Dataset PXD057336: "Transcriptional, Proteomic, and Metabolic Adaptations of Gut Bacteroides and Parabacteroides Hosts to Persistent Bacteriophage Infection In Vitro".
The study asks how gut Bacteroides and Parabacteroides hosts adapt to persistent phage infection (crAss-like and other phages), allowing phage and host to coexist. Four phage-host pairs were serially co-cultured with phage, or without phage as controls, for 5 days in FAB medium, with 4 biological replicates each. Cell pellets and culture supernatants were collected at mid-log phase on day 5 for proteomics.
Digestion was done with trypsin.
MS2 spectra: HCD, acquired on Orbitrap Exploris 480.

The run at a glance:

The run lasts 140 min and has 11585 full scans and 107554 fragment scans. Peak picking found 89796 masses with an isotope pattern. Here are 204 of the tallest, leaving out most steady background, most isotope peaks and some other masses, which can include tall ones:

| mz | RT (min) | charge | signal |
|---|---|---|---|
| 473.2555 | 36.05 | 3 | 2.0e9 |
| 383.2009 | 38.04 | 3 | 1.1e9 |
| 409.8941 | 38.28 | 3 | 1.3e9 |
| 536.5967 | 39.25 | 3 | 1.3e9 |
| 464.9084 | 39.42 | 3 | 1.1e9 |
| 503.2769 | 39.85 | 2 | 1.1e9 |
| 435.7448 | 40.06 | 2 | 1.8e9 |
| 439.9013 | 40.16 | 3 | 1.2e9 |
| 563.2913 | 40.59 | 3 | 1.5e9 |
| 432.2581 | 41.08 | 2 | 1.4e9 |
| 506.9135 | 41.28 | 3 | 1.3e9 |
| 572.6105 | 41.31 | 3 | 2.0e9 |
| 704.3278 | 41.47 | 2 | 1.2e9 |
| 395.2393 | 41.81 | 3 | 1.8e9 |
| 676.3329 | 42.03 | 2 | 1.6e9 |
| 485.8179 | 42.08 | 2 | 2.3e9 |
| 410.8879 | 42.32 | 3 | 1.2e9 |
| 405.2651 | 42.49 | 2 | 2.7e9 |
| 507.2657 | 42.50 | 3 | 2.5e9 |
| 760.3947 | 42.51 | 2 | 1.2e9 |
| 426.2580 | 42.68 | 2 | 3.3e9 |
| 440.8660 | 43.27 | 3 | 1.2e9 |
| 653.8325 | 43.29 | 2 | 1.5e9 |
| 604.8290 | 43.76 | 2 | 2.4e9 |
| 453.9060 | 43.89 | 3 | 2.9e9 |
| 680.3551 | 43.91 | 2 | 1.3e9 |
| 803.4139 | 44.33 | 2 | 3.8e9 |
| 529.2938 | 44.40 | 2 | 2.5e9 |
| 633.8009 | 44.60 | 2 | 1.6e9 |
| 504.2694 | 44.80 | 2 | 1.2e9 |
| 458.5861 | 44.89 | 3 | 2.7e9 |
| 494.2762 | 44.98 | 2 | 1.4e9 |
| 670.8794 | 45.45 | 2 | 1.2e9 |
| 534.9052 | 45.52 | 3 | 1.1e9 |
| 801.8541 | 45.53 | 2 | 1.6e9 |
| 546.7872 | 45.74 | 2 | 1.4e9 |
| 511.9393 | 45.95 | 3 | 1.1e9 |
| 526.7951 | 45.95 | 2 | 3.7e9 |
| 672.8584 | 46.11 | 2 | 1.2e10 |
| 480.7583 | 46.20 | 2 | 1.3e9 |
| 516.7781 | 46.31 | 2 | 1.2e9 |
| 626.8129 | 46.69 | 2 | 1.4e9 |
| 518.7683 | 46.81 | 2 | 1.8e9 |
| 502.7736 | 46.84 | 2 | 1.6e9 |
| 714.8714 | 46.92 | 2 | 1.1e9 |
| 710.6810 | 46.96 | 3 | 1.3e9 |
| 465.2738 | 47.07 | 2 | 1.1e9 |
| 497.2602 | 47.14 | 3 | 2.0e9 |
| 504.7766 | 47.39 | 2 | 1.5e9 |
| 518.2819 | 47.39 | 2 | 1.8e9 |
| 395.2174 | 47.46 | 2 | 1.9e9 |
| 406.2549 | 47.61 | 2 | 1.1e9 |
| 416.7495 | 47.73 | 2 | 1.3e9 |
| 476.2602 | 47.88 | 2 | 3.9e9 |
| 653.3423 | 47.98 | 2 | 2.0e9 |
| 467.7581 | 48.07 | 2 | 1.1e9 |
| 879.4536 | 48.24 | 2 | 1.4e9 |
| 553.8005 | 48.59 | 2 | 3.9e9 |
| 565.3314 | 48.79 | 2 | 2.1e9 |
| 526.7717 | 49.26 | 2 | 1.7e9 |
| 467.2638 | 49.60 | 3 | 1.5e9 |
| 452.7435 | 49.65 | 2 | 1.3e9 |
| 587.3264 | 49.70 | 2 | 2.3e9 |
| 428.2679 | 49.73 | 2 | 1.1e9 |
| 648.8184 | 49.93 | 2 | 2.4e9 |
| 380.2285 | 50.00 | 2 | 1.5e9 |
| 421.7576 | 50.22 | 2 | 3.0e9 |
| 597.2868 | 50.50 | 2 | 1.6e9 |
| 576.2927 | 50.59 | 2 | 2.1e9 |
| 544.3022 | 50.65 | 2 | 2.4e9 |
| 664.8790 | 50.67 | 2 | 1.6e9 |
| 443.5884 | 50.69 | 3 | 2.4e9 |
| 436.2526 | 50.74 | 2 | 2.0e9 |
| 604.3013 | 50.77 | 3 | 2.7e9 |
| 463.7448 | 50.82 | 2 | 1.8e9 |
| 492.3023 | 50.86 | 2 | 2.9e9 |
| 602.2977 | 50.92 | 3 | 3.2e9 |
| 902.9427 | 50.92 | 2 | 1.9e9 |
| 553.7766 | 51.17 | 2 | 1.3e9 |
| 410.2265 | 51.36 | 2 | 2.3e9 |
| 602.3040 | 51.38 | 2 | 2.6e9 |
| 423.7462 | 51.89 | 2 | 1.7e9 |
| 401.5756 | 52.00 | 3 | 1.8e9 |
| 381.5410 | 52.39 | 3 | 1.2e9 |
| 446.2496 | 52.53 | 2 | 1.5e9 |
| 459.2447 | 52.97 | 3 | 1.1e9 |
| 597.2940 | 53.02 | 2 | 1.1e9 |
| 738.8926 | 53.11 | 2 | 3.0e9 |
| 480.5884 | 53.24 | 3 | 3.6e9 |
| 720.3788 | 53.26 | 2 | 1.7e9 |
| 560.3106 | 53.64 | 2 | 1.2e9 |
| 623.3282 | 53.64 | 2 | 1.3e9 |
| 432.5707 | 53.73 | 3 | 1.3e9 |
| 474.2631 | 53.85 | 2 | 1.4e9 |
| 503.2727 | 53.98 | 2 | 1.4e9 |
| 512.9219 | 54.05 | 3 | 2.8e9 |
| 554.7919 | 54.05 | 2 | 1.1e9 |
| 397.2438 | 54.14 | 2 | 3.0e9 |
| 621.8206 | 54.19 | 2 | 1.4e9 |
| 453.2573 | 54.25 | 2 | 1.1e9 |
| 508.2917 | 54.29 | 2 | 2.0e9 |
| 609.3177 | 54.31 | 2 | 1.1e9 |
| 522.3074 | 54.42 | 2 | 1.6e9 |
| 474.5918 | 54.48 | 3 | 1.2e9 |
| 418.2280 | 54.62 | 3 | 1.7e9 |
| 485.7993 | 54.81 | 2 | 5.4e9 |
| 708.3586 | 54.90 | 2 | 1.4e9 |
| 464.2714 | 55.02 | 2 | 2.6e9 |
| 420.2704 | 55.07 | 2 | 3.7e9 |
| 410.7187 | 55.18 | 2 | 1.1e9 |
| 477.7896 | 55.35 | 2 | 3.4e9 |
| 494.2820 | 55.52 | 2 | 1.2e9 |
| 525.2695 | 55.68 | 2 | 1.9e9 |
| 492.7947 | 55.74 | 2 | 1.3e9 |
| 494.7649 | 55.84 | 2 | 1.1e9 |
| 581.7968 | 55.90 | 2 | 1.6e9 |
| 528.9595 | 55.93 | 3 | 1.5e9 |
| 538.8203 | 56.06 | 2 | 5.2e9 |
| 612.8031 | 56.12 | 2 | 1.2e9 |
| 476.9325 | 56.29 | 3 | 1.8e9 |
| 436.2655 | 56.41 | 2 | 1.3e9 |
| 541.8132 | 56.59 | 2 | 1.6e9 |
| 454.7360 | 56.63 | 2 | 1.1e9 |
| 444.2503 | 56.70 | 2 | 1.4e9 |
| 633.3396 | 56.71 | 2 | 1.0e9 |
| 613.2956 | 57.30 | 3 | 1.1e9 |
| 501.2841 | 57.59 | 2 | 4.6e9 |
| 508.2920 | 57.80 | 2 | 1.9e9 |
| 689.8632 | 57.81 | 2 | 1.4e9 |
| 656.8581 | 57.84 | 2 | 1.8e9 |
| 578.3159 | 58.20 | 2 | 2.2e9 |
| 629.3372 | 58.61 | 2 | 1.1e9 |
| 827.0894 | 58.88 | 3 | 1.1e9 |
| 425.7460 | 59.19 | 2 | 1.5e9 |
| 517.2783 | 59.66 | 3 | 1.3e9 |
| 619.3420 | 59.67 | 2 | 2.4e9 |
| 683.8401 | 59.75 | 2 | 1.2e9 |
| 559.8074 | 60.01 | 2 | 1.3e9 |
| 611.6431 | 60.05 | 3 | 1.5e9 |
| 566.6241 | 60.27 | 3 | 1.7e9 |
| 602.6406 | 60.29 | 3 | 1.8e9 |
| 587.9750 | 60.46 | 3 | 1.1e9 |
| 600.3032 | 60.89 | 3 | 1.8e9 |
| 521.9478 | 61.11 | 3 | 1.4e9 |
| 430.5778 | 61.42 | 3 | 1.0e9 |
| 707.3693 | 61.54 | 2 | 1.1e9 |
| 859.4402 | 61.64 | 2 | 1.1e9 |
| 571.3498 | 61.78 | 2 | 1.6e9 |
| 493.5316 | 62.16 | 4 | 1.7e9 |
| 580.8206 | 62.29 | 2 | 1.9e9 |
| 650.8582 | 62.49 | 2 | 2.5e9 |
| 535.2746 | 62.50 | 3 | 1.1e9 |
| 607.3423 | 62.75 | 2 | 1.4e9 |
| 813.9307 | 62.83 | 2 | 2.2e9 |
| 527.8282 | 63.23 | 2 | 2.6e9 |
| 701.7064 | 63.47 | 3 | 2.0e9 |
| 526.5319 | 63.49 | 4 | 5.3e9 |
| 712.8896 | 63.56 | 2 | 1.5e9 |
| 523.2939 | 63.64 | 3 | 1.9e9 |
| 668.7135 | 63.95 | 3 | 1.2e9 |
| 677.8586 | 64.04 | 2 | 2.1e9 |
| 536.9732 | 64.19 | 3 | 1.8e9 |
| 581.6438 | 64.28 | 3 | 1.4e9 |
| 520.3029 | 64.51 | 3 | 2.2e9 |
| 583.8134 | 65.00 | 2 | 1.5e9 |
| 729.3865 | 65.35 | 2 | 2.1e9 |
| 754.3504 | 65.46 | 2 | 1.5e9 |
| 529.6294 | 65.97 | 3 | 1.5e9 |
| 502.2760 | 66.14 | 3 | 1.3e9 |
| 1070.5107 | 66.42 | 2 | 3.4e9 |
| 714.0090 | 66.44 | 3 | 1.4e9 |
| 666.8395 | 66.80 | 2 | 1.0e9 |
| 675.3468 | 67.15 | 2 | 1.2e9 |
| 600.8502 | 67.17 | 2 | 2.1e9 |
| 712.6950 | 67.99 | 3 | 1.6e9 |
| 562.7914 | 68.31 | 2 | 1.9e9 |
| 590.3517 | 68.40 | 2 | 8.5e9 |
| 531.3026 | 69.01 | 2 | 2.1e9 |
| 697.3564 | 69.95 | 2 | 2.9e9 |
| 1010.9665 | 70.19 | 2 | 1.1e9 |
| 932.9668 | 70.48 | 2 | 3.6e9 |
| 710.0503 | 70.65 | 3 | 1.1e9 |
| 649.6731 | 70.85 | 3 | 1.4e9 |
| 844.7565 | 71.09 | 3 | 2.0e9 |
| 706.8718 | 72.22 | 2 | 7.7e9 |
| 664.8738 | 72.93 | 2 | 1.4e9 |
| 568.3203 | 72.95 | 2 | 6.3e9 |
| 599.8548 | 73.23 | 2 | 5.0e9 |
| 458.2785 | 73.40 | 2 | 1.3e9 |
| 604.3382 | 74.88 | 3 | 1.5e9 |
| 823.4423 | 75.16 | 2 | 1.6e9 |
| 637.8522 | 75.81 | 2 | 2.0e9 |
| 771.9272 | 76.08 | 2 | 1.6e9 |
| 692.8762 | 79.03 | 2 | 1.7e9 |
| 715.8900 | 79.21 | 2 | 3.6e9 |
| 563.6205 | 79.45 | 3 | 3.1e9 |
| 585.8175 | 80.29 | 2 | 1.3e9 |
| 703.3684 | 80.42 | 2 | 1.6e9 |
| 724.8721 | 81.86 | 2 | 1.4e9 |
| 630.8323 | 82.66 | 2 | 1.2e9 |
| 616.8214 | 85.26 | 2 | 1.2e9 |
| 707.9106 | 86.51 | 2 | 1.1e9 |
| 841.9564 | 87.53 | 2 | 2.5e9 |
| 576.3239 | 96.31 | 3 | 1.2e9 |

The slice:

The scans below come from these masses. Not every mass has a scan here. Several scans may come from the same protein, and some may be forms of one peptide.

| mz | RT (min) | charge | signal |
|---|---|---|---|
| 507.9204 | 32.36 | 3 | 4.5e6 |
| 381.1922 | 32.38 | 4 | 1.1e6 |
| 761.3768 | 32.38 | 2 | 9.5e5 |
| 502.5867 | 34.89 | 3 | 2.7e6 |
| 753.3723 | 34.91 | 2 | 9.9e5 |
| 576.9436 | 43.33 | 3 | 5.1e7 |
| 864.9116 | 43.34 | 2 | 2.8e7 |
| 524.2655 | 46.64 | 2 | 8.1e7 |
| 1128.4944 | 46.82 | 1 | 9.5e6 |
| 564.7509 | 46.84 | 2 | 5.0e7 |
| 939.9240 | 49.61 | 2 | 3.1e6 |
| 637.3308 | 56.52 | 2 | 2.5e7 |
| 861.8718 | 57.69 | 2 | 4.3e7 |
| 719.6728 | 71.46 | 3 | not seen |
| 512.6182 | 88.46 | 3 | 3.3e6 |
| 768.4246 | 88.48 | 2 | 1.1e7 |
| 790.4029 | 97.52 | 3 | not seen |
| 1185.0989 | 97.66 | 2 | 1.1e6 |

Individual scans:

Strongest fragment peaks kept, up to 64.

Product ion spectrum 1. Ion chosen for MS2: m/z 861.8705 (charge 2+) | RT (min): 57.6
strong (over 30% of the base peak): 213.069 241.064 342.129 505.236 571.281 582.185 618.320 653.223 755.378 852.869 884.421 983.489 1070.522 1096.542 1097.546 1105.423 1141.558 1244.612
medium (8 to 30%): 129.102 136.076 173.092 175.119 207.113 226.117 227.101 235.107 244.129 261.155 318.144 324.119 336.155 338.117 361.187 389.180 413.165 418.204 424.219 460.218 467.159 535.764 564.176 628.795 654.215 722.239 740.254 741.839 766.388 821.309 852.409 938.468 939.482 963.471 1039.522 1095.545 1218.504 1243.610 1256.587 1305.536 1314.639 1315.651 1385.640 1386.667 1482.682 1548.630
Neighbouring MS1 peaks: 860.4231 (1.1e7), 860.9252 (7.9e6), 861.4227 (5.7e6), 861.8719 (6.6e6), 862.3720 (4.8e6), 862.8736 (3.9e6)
Proposed peptides:
1. C[+39.9949]PPEDASVEHLSGGER (confidence 75%)
2. another sequence or form (confidence 25%)
From: Energy-dependent translational throttle protein EttA (ettA, A0A414ZVL0, Bacteroides intestinalis), if the peptide is right
Interpreted peaks: y1 at 175.119; a2 at 213.069; internal-PE at 227.101; b2 at 241.064; internal-PED-H2O at 324.119; b3 at 338.117; internal-PED at 342.129; y3 at 361.187; internal-PEDA at 413.165; y4 at 418.204; b4 at 467.159; y5 at 505.236; y10^2+ at 535.764; b5-H2O at 564.176; y11^2+ at 571.281; b5 at 582.185; y6 at 618.320; y12^2+ at 628.795; b6 at 653.223; b7-H2O at 722.239; b7 at 740.254; y14^2+ at 741.839; y7 at 755.378; b8-H2O at 821.309; prec-H2O^2+ at 852.869; y8 at 884.421; y9 at 983.489; y10 at 1070.522; b10 at 1105.423; y11 at 1141.558; b11 at 1218.504; y12 at 1256.587; b12 at 1305.536; y14 at 1482.682; b15 at 1548.630

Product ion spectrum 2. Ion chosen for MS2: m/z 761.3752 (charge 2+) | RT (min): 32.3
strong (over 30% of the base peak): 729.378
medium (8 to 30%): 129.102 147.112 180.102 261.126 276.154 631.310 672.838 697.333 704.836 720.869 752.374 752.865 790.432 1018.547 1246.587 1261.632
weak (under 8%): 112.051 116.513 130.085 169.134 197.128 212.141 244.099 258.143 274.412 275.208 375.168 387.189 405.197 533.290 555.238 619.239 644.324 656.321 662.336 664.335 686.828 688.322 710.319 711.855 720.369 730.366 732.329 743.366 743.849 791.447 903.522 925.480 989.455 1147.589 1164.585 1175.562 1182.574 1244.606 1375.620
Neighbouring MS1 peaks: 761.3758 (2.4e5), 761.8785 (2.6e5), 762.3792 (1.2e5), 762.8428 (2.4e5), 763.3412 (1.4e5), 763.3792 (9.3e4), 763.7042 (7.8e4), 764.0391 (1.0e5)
Proposed peptides:
1. LM[+15.9949]NEDIKEKEEK (confidence 99%)
From: Energy-dependent translational throttle protein EttA (ettA, A0A414ZVL0, Bacteroides intestinalis)
Interpreted peaks: y1-H2O at 129.102; y1-NH3 at 130.085; y1 at 147.112; b2-CH4SO at 197.128; y2-H2O at 258.143; b2 at 261.126; y2 at 276.154; b3 at 375.168; y3-H2O at 387.189; y3 at 405.197; y4 at 533.290; b5-CH4SO at 555.238; b5 at 619.239; y10^2+ at 631.310; y5-H2O at 644.324; y5 at 662.336; y11-CH4SO^2+ at 672.838; b11^2+ at 688.322; y11^2+ at 704.836; prec-CH4SO^2+ at 729.378; b6 at 732.329; prec-H2O^2+ at 752.374; prec-NH3^2+ at 752.865; y6 at 790.432; y7 at 903.522; b8 at 989.455; y8 at 1018.547; y9 at 1147.589; y10-NH3 at 1244.606; b10 at 1246.587; y10 at 1261.632; b11 at 1375.620

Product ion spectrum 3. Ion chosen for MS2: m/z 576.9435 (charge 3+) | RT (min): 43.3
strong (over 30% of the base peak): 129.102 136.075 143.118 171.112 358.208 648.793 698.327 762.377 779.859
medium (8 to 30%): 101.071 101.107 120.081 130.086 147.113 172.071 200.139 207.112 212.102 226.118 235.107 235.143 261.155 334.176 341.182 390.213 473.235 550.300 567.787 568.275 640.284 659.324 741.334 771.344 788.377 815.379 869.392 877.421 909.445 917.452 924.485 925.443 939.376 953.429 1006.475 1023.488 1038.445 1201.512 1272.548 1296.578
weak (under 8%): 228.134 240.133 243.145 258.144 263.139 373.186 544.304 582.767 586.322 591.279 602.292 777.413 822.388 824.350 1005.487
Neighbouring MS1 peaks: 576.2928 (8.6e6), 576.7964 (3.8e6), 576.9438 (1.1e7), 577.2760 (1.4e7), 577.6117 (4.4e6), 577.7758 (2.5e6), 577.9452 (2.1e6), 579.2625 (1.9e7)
Proposed peptides:
1. VAYVDQQHSDIDPNK (confidence 99%)
From: Energy-dependent translational throttle protein EttA (ettA, A0A414ZVL0, Bacteroides intestinalis)
Interpreted peaks: imm(Q) at 101.071; imm(K) at 101.107; y1-H2O at 129.102; y1-NH3 at 130.086; imm(Y) at 136.075; a2 at 143.118; y1 at 147.113; b2 at 171.112; internal-AY-CO at 207.112; internal-PN at 212.102; internal-AY at 235.107; internal-YV-CO at 235.143; y2-H2O at 243.145; y2 at 261.155; internal-YV at 263.139; b3 at 334.176; y3-NH3 at 341.182; y3 at 358.208; y4 at 473.235; y10-NH3^2+ at 582.767; y5 at 586.322; y10^2+ at 591.279; y11-NH3^2+ at 640.284; y11^2+ at 648.793; y12^2+ at 698.327; y7-NH3 at 771.344; y13^2+ at 779.859; y7 at 788.377; y14^2+ at 815.379; y8 at 925.443; y11 at 1296.578

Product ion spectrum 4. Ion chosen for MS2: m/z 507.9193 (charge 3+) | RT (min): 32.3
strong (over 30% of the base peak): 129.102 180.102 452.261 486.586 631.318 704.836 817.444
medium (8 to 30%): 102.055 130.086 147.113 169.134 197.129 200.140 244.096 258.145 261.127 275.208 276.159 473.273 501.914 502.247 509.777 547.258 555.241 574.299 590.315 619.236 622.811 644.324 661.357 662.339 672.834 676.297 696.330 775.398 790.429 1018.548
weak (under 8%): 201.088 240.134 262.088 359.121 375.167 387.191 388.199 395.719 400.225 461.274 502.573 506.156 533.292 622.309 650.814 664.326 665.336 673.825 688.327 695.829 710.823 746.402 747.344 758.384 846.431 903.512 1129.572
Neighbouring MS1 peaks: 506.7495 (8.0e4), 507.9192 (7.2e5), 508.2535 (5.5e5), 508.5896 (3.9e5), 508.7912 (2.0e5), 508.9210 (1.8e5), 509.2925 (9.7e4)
The same neutral mass as scan 2, at another charge and at about the same time. The peaks in common include scan 2's y2, y4, y5, y6, y7, y8, y10^2+ and y11^2+.
Proposed peptides:
1. LM[+15.9949]NEDIKEKEEK (confidence 99%)
From: Energy-dependent translational throttle protein EttA (ettA, A0A414ZVL0, Bacteroides intestinalis)
Interpreted peaks: imm(E) at 102.055; y1-H2O at 129.102; y1-NH3 at 130.086; y1 at 147.113; b2-CH4SO at 197.129; y2-H2O at 258.145; b2 at 261.127; internal-M[+15.9949]N at 262.088; y2 at 276.159; internal-NED at 359.121; b3 at 375.167; y3-H2O at 387.191; y6^2+ at 395.719; y7^2+ at 452.261; prec-CH4SO^3+ at 486.586; prec-H2O^3+ at 501.914; prec-NH3^3+ at 502.247; internal-M[+15.9949]NED at 506.156; y8^2+ at 509.777; y4 at 533.292; b5-CH4SO at 555.241; y9^2+ at 574.299; b5 at 619.236; y10-H2O^2+ at 622.309; y10-NH3^2+ at 622.811; y10^2+ at 631.318; y5-H2O at 644.324; y5 at 662.339; y11-CH4SO^2+ at 672.834; b11^2+ at 688.327; y11-H2O^2+ at 695.829; y11-NH3^2+ at 696.330; y11^2+ at 704.836; y6 at 790.429; y7 at 903.512; y8 at 1018.548; y9-H2O at 1129.572

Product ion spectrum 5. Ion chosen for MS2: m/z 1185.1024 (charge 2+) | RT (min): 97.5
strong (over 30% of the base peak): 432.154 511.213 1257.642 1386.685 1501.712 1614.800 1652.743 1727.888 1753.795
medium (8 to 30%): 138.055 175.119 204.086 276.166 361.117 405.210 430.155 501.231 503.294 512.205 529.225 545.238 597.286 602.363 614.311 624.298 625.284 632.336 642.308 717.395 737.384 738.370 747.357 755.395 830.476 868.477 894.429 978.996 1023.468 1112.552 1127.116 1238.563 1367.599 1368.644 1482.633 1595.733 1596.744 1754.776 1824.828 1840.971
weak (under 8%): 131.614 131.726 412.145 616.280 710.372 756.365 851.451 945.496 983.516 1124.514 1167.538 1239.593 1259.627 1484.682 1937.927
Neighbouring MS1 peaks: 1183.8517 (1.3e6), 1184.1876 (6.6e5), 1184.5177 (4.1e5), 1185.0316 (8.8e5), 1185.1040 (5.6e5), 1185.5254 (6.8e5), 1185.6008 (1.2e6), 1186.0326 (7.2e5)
Proposed peptides:
1. EEGNVLLLDEPTNDIDVNTLR (confidence 90%)
From: Energy-dependent translational throttle protein EttA (ettA, A0A414ZVL0, Bacteroides intestinalis)
Interpreted peaks: y1 at 175.119; b4-H2O at 412.145; b4 at 430.155; a5 at 501.231; y4 at 503.294; b5-H2O at 511.213; b5-NH3 at 512.205; b5 at 529.225; y5 at 602.363; a6 at 614.311; b6-H2O at 624.298; b6-NH3 at 625.284; b6 at 642.308; y6 at 717.395; b7-H2O at 737.384; b7-NH3 at 738.370; b7 at 755.395; y7 at 830.476; b8-NH3 at 851.451; b8 at 868.477; y8 at 945.496; b9 at 983.516; b10 at 1112.552; y11 at 1257.642; y12 at 1386.685; y13-NH3 at 1484.682; y13 at 1501.712; y14 at 1614.800; y15 at 1727.888; y16 at 1840.971
Further peaks fit a co-eluting peptide: DMNALATGLDENTEFDNLETR [z=2] - y2 at 276.166; b3 at 361.117; y3 at 405.210; b4 at 432.154; b5 at 545.238; b6 at 616.280; y5 at 632.336; y7 at 894.429; y8 at 1023.468; y10 at 1238.563; y11 at 1367.599; y12 at 1482.633; y14 at 1652.743; y15 at 1753.795; y16 at 1824.828

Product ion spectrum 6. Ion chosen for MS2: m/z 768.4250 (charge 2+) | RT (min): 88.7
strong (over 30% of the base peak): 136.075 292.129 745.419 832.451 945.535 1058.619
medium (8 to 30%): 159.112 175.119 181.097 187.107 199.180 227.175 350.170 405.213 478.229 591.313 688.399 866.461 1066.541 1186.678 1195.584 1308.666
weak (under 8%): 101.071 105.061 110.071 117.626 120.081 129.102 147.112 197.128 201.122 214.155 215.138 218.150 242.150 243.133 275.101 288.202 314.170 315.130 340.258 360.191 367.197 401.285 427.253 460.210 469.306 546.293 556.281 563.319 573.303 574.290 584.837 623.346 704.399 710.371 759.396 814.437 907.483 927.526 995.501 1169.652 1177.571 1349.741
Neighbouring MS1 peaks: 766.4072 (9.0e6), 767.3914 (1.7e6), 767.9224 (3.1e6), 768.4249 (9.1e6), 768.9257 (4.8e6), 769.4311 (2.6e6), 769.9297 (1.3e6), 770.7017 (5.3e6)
Proposed peptides:
1. SVYQIISGGTELIR (confidence 99%)
From: Energy-dependent translational throttle protein EttA (ettA, A0A414ZVL0, Bacteroides intestinalis)
Interpreted peaks: imm(Q) at 101.071; imm(Y) at 136.075; a2 at 159.112; y1 at 175.119; b2 at 187.107; internal-II-CO at 199.180; internal-IS at 201.122; internal-QI-CO at 214.155; internal-EL-CO at 215.138; internal-II at 227.175; internal-QI at 242.150; internal-EL at 243.133; y2 at 288.202; internal-YQ at 292.129; b3 at 350.170; y3 at 401.285; internal-YQI at 405.213; b4 at 478.229; a5 at 563.319; b5-H2O at 573.303; b5-NH3 at 574.290; y11-H2O^2+ at 584.837; b5 at 591.313; y6 at 688.399; b6 at 704.399; y7 at 745.419; y8-H2O at 814.437; y8 at 832.451; y9-H2O at 927.526; y9 at 945.535; y10 at 1058.619; y11-NH3 at 1169.652; y11 at 1186.678; y12 at 1349.741

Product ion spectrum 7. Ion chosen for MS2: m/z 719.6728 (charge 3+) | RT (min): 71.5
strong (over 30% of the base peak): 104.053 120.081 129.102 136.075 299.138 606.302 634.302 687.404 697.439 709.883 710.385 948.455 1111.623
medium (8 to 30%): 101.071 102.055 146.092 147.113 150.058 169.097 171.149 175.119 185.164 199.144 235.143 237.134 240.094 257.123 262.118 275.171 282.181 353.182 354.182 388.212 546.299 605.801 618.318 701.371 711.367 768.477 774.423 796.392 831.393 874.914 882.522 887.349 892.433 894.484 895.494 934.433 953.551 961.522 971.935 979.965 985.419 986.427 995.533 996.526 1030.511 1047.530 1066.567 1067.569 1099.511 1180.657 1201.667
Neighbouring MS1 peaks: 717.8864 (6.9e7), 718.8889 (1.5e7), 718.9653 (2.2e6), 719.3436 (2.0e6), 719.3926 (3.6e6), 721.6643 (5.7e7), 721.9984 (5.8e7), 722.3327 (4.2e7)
Proposed peptides:
1. FNFSGGDQEKLC[+57.0215]GVLSGGER (confidence 90%)
From: Energy-dependent translational throttle protein EttA (ettA, A0A414ZVL0, Bacteroides intestinalis)
Interpreted peaks: imm(Q) at 101.071; imm(E) at 102.055; imm(F) at 120.081; y1 at 175.119; b2 at 262.118; y6 at 618.318; y8 at 774.423; y16^2+ at 831.393; y17^2+ at 874.914; y9 at 934.433; y18^2+ at 948.455; y10-NH3 at 1030.511; y10 at 1047.530

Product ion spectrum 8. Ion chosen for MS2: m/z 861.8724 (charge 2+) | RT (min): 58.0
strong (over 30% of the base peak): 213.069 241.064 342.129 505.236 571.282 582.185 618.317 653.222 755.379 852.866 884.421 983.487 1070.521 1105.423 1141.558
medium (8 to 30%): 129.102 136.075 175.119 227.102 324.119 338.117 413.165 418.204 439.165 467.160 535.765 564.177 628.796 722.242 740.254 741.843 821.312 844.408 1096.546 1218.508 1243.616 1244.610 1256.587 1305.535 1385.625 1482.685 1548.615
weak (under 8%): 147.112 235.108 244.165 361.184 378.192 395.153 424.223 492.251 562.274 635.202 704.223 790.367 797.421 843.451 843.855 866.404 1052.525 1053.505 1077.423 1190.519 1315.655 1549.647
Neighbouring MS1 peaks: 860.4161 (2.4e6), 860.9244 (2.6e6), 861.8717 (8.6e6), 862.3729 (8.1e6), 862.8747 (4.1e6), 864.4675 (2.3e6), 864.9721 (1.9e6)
Proposed peptides:
1. C[+39.9949]PPEDASVEHLSGGER (confidence 90%)
From: Energy-dependent translational throttle protein EttA (ettA, A0A414ZVL0, Bacteroides intestinalis)
Interpreted peaks: y1 at 175.119; a2 at 213.069; internal-PE at 227.102; b2 at 241.064; internal-PED-H2O at 324.119; b3 at 338.117; internal-PED at 342.129; y3 at 361.184; internal-PEDA at 413.165; y4 at 418.204; a4 at 439.165; b4 at 467.160; y9^2+ at 492.251; y5 at 505.236; y10^2+ at 535.765; y11-H2O^2+ at 562.274; b5-H2O at 564.177; y11^2+ at 571.282; b5 at 582.185; y6 at 618.317; y12^2+ at 628.796; b6 at 653.222; b7-H2O at 722.242; b7 at 740.254; y14^2+ at 741.843; y7 at 755.379; y15^2+ at 790.367; b8-H2O at 821.312; prec-H2O^2+ at 852.866; y8-H2O at 866.404; y8 at 884.421; y9 at 983.487; y10 at 1070.521; a10 at 1077.423; b10 at 1105.423; y11 at 1141.558; a11 at 1190.519; b11 at 1218.508; y12 at 1256.587; b12 at 1305.535; y13 at 1385.625; y14 at 1482.685; b15 at 1548.615

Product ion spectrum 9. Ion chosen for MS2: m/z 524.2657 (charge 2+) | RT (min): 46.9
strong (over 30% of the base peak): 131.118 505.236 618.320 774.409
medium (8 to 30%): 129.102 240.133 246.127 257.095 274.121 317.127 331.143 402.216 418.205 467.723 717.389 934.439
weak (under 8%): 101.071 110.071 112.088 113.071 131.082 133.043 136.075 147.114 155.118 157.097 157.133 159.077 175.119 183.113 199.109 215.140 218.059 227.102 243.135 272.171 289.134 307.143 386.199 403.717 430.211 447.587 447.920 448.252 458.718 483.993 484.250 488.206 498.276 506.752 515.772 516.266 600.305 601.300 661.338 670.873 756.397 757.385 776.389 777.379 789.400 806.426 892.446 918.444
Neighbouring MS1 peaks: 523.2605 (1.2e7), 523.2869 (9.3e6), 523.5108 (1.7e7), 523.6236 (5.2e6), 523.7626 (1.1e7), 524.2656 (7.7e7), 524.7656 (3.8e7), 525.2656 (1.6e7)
Compared with scan 7, this peptide measures about 1109.48 Da lighter. The peaks in common include scan 7's y1, y6, y8 and y9.
Proposed peptides:
1. LC[+57.0215]GVLSGGER (confidence 99%)
From: Energy-dependent translational throttle protein EttA (ettA, A0A414ZVL0, Bacteroides intestinalis)
Interpreted peaks: imm(R-NH3) at 112.088; internal-GV-CO at 129.102; imm(C(cam)) at 133.043; internal-GV at 157.097; y1 at 175.119; internal-C[+57.0215]G at 218.059; a2 at 246.127; b2 at 274.121; internal-C[+57.0215]GV at 317.127; b3 at 331.143; a4 at 402.216; y4 at 418.205; b4 at 430.211; y9-H2O^2+ at 458.718; y9^2+ at 467.723; y5-NH3 at 488.206; y5 at 505.236; y6-H2O at 600.305; y6 at 618.320; y7 at 717.389; y8-H2O at 756.397; y8-NH3 at 757.385; y8 at 774.409; y9 at 934.439

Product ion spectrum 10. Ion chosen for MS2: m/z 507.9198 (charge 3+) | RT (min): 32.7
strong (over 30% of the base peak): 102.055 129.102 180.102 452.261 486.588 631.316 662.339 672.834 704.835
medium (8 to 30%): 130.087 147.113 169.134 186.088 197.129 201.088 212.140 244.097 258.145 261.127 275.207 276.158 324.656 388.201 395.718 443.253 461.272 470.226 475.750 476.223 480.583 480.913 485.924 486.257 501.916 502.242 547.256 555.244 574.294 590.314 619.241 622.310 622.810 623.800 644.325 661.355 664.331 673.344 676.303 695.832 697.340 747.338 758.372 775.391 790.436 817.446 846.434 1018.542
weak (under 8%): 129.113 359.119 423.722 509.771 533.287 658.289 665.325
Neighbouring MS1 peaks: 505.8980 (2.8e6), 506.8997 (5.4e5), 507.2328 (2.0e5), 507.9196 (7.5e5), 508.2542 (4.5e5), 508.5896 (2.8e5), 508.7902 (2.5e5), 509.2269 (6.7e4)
Same precursor as scan 4 and at about the same time. Shared peaks include that scan's y6, y6^2+, y7^2+, y8, y8^2+, y9^2+, y10^2+ and y11^2+.
Proposed peptides:
1. LM[+15.9949]NEDIKEKEEK (confidence 99%)
From: Energy-dependent translational throttle protein EttA (ettA, A0A414ZVL0, Bacteroides intestinalis)
Interpreted peaks: imm(E) at 102.055; y1-H2O at 129.102; y1-NH3 at 130.087; y1 at 147.113; b2-CH4SO at 197.129; y2-H2O at 258.145; b2 at 261.127; y2 at 276.158; internal-NED at 359.119; y6^2+ at 395.718; y7-H2O^2+ at 443.253; y7^2+ at 452.261; y11^3+ at 470.226; internal-EDIK at 486.257; prec-CH4SO^3+ at 486.588; prec-H2O^3+ at 501.916; prec-NH3^3+ at 502.242; y8^2+ at 509.771; y4 at 533.287; b5-CH4SO at 555.244; y9^2+ at 574.294; b5 at 619.241; y10-H2O^2+ at 622.310; y10-NH3^2+ at 622.810; b10^2+ at 623.800; y10^2+ at 631.316; y5-H2O at 644.325; y5 at 662.339; y11-CH4SO^2+ at 672.834; y11-H2O^2+ at 695.832; y11^2+ at 704.835; y6 at 790.436; y8 at 1018.542

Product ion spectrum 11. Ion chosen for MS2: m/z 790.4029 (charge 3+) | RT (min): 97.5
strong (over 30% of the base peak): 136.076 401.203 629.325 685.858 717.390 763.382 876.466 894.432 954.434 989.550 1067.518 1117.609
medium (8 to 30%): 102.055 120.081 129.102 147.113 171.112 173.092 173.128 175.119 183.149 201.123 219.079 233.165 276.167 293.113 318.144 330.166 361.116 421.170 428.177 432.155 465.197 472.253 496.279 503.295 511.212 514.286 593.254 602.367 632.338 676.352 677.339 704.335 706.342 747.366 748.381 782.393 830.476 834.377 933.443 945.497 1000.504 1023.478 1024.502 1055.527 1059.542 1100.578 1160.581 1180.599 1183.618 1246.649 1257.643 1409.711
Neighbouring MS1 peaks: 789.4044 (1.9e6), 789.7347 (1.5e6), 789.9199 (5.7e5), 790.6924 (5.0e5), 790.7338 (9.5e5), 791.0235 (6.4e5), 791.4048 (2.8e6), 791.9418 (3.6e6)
Same neutral mass as scan 5, in a different charge state and at about the same time. The peaks in common include scan 5's y1, y4, y5, y6, y7, y8 and y11.
Proposed peptides:
1. EEGNVLLLDEPTNDIDVNTLR (confidence 90%)
From: Energy-dependent translational throttle protein EttA (ettA, A0A414ZVL0, Bacteroides intestinalis)
Interpreted peaks: a1 at 102.055; y1 at 175.119; y4 at 503.295; b5-H2O at 511.212; y5 at 602.367; y11^2+ at 629.325; y6 at 717.390; y7 at 830.476; y8 at 945.497; y9 at 1059.542; y10 at 1160.581; y11 at 1257.643
Further peaks fit a co-eluting peptide: DMNALATGLDENTEFDNLETR [z=3] - y2 at 276.167; b3 at 361.116; b4 at 432.155; y5 at 632.338; y6 at 747.366; y7 at 894.432; y8 at 1023.478

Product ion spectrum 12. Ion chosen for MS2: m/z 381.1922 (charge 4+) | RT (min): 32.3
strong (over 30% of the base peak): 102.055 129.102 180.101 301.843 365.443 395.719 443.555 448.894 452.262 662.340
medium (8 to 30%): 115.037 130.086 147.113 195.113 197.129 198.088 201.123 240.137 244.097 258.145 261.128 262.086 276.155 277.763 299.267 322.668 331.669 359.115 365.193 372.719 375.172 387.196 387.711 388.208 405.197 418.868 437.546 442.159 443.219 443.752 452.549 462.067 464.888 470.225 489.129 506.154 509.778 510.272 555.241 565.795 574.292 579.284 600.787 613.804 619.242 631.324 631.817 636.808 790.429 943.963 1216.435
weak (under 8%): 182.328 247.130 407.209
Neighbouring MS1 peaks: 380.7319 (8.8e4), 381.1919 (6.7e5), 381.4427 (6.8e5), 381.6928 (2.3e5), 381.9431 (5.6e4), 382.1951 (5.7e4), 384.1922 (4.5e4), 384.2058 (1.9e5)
The same neutral mass as scan 10, at another charge and at about the same time. The peaks in common include scan 10's y5, y6, y6^2+, y7^2+, y8^2+, y9^2+, y10^2+ and y11^3+.
Proposed peptides:
1. LM[+15.9949]NEDIKEKEEK (confidence 99%)
From: Energy-dependent translational throttle protein EttA (ettA, A0A414ZVL0, Bacteroides intestinalis)
Interpreted peaks: imm(E) at 102.055; y1-H2O at 129.102; y1-NH3 at 130.086; y1 at 147.113; b2-CH4SO at 197.129; y2-H2O at 258.145; b2 at 261.128; internal-M[+15.9949]N at 262.086; y2 at 276.155; y7^3+ at 301.843; y5-H2O^2+ at 322.668; y5^2+ at 331.669; prec-CH4SO^4+ at 365.193; prec-CH4SO^4+ isotope at 365.443; b3 at 375.172; y6^2+ at 395.719; y3 at 405.197; y7-NH3^2+ at 443.752; y7^2+ at 452.262; y11^3+ at 470.225; internal-M[+15.9949]NED at 506.154; y8^2+ at 509.778; b5-CH4SO at 555.241; y9^2+ at 574.292; b5 at 619.242; y10^2+ at 631.324; y5 at 662.340; y6 at 790.429

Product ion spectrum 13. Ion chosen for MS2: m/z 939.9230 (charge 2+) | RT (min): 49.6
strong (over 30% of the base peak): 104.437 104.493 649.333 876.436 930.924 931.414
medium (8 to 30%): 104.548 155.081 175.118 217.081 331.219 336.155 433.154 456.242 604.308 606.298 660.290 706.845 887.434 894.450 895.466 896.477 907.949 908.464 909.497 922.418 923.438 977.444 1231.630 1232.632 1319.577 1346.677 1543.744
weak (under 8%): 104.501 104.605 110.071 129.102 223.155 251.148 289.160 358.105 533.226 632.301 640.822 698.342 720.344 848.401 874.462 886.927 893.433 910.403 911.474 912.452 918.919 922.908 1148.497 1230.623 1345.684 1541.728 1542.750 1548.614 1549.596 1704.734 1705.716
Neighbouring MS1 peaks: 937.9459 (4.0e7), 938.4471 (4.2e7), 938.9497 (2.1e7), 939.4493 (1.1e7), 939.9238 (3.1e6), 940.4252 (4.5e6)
Proposed peptides:
1. C[+39.9949]PPEDASVEHLSGGERR (confidence 40%)
2. another sequence or form (confidence 60%)
From: Energy-dependent translational throttle protein EttA (ettA, A0A414ZVL0, Bacteroides intestinalis), if the peptide is right
Interpreted peaks: imm(H) at 110.071; y1 at 175.118; y2 at 331.219; y8^2+ at 456.242; y12-NH3^2+ at 640.822; y12^2+ at 649.333; y13^2+ at 706.845; y8-NH3 at 894.450; y8 at 911.474; prec-H2O^2+ at 930.924; prec-NH3^2+ at 931.414; y14 at 1541.728; b15 at 1548.614; b16 at 1704.734

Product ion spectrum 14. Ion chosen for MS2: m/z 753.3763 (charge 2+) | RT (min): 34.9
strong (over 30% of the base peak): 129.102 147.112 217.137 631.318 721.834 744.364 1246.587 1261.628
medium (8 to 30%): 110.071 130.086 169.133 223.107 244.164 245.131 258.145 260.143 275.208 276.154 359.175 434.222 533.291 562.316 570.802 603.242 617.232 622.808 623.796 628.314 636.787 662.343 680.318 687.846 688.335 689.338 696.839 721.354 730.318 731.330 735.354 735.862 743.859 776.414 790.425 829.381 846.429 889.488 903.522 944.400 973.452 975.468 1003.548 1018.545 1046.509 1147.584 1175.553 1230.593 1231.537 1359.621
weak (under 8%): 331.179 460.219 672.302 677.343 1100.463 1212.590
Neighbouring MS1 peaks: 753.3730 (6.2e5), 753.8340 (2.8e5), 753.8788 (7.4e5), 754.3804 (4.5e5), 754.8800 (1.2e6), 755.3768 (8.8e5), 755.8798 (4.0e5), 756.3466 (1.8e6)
Relative to scan 2, the neutral mass is about 16.00 Da lighter. Recurring here: scan 2's y4, y5, y6, y7, y8, y9, y10 and y10^2+. Moved by the same mass: scan 2's b2 to 245.131, b3 to 359.175, b5 to 603.242, b8 to 973.452, b10 to 1230.593.
Proposed peptides:
1. LMNEDIKEKEEK (confidence 99%)
From: Energy-dependent translational throttle protein EttA (ettA, A0A414ZVL0, Bacteroides intestinalis)
Interpreted peaks: y1-H2O at 129.102; y1-NH3 at 130.086; y1 at 147.112; a2 at 217.137; b2 at 245.131; y2-H2O at 258.145; y2 at 276.154; a3 at 331.179; b3 at 359.175; y4 at 533.291; b5 at 603.242; y10-NH3^2+ at 622.808; y10^2+ at 631.318; y5 at 662.343; b11^2+ at 680.318; y11-H2O^2+ at 687.846; y11-NH3^2+ at 688.335; y11^2+ at 696.839; prec-H2O^2+ at 744.364; y6 at 790.425; y7 at 903.522; b8 at 973.452; y8 at 1018.545; y9 at 1147.584; b10-H2O at 1212.590; b10 at 1230.593; y10 at 1261.628; b11 at 1359.621
Further peaks fit a co-eluting peptide: SYDHNLVDKSAEK [z=2] - y4 at 434.222; y5 at 562.316; b5 at 617.232; y6 at 677.343; b6 at 730.318; y7 at 776.414; b7 at 829.381

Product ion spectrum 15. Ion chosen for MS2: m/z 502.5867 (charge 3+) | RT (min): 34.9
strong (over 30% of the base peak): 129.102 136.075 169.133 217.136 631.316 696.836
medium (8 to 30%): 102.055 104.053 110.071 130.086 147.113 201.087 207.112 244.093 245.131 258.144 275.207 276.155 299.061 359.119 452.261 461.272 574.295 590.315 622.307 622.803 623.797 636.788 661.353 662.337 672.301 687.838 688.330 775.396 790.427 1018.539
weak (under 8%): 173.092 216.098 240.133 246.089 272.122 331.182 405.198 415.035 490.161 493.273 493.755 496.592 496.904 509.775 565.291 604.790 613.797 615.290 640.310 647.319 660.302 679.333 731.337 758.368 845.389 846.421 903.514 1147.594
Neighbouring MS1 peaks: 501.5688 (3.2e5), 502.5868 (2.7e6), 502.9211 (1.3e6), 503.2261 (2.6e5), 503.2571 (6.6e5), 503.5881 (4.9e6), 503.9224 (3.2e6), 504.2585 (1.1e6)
Same neutral mass as scan 14, in a different charge state and at about the same time. The peaks in common include that scan's y1, y2, y5, y6, y7, y8, y10^2+ and y11^2+.
Proposed peptides:
1. LMNEDIKEKEEK (confidence 99%)
From: Energy-dependent translational throttle protein EttA (ettA, A0A414ZVL0, Bacteroides intestinalis)
Interpreted peaks: imm(E) at 102.055; imm(M) at 104.053; y1-H2O at 129.102; y1-NH3 at 130.086; y1 at 147.113; internal-NE-CO at 216.098; a2 at 217.136; internal-NE at 244.093; b2 at 245.131; internal-MN at 246.089; y2-H2O at 258.144; y2 at 276.155; a3 at 331.182; internal-NED at 359.119; y3 at 405.198; y7^2+ at 452.261; internal-MNED at 490.161; y8^2+ at 509.775; y9-H2O^2+ at 565.291; y9^2+ at 574.295; y10-H2O^2+ at 622.307; y10-NH3^2+ at 622.803; y10^2+ at 631.316; y5 at 662.337; y11-H2O^2+ at 687.838; y11-NH3^2+ at 688.330; y11^2+ at 696.836; y6 at 790.427; y7 at 903.514; y8 at 1018.539

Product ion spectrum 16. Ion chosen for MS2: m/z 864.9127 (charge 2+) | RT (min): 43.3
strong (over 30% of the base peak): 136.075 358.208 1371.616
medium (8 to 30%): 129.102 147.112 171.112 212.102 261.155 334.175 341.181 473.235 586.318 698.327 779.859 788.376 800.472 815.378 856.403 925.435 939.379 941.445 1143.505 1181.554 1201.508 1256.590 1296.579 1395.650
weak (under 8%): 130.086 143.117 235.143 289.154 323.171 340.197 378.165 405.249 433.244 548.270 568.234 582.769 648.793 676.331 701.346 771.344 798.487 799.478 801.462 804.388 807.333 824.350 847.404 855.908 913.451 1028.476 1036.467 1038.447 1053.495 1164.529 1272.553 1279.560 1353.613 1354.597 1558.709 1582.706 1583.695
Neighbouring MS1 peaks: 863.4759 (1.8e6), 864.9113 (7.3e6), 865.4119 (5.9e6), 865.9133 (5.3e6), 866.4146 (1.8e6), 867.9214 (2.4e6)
The same neutral mass as scan 3, at another charge and at about the same time. The peaks in common include scan 3's y5, y7, y8, y11, y11^2+, y12^2+, y13^2+ and y14^2+.
Proposed peptides:
1. VAYVDQQHSDIDPNK (confidence 99%)
From: Energy-dependent translational throttle protein EttA (ettA, A0A414ZVL0, Bacteroides intestinalis)
Interpreted peaks: y1-H2O at 129.102; y1-NH3 at 130.086; imm(Y) at 136.075; a2 at 143.117; y1 at 147.112; b2 at 171.112; internal-PN at 212.102; y2 at 261.155; b3 at 334.175; y3-H2O at 340.197; y3-NH3 at 341.181; y3 at 358.208; internal-YVD at 378.165; a4 at 405.249; b4 at 433.244; y4 at 473.235; b5 at 548.270; y10-NH3^2+ at 582.769; y5 at 586.318; y11^2+ at 648.793; b6 at 676.331; y12^2+ at 698.327; y6 at 701.346; y7-NH3 at 771.344; y13^2+ at 779.859; y7 at 788.376; b7 at 804.388; y14^2+ at 815.378; prec-H2O^2+ at 855.908; prec-NH3^2+ at 856.403; a8 at 913.451; y8 at 925.435; b8 at 941.445; b9 at 1028.476; y9-NH3 at 1036.467; y9 at 1053.495; b10 at 1143.505; y10-NH3 at 1164.529; y10 at 1181.554; b11 at 1256.590; y11-NH3 at 1279.560; y11 at 1296.579; b12-H2O at 1353.613; b12-NH3 at 1354.597; b12 at 1371.616; y12 at 1395.650; y13 at 1558.709; b14 at 1582.706

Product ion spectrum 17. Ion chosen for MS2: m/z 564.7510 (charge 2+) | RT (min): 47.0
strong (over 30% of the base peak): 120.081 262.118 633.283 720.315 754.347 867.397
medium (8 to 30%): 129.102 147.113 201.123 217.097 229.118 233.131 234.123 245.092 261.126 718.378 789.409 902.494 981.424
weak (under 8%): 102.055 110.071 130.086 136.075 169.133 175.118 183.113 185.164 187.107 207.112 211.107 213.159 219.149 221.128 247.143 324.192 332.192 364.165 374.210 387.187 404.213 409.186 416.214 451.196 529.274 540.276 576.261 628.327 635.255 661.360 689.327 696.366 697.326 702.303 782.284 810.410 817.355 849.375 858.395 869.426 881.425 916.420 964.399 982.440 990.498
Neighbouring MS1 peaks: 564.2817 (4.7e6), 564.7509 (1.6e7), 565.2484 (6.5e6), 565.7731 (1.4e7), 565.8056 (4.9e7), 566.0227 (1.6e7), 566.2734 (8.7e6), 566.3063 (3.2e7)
Proposed peptides:
1. FNFSGGDQEK (confidence 99%)
From: Energy-dependent translational throttle protein EttA (ettA, A0A414ZVL0, Bacteroides intestinalis)
Interpreted peaks: imm(E) at 102.055; imm(F) at 120.081; y1-H2O at 129.102; y1-NH3 at 130.086; y1 at 147.113; a2 at 234.123; b2-NH3 at 245.092; b2 at 262.118; y3-NH3 at 387.187; y3 at 404.213; b3 at 409.186; y5 at 576.261; y6 at 633.283; y7-H2O at 702.303; y7 at 720.315; y8-H2O at 849.375; y9-NH3 at 964.399; y9 at 981.424

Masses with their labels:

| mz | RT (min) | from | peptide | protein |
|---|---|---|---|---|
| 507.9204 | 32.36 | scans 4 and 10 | LM[+15.9949]NEDIKEKEEK | ettA |
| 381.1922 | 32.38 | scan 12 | LM[+15.9949]NEDIKEKEEK | ettA |
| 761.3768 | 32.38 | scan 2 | LM[+15.9949]NEDIKEKEEK | ettA |
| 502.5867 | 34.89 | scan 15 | LMNEDIKEKEEK | ettA |
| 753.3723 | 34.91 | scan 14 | LMNEDIKEKEEK | ettA |
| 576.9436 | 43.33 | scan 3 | VAYVDQQHSDIDPNK | ettA |
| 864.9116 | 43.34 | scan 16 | VAYVDQQHSDIDPNK | ettA |
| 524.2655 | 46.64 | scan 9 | LC[+57.0215]GVLSGGER | ettA |
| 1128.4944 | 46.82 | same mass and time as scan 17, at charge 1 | FNFSGGDQEK | ettA |
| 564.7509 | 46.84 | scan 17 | FNFSGGDQEK | ettA |
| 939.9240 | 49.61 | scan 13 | C[+39.9949]PPEDASVEHLSGGERR (only a guess) | ettA, if the peptide is right |
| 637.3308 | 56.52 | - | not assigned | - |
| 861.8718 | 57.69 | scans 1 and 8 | C[+39.9949]PPEDASVEHLSGGER | ettA |
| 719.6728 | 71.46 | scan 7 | FNFSGGDQEKLC[+57.0215]GVLSGGER | ettA |
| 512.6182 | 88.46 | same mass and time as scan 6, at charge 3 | SVYQIISGGTELIR | ettA |
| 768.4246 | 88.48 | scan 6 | SVYQIISGGTELIR | ettA |
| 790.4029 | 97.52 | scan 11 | EEGNVLLLDEPTNDIDVNTLR | ettA |
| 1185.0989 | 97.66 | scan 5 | EEGNVLLLDEPTNDIDVNTLR | ettA |

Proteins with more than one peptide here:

- Scans 2, 3, 4, 5, 6, 7, 8, 9, 10, 11, 12, 14, 15, 16 and 17: 8 peptides of Energy-dependent translational throttle protein EttA (ettA, A0A414ZVL0, Bacteroides intestinalis). These scans cover residues 164-179, 308-319, 399-427, 442-461 and 472-492 of its 565 residues. Scans 1 and 13 may belong here too.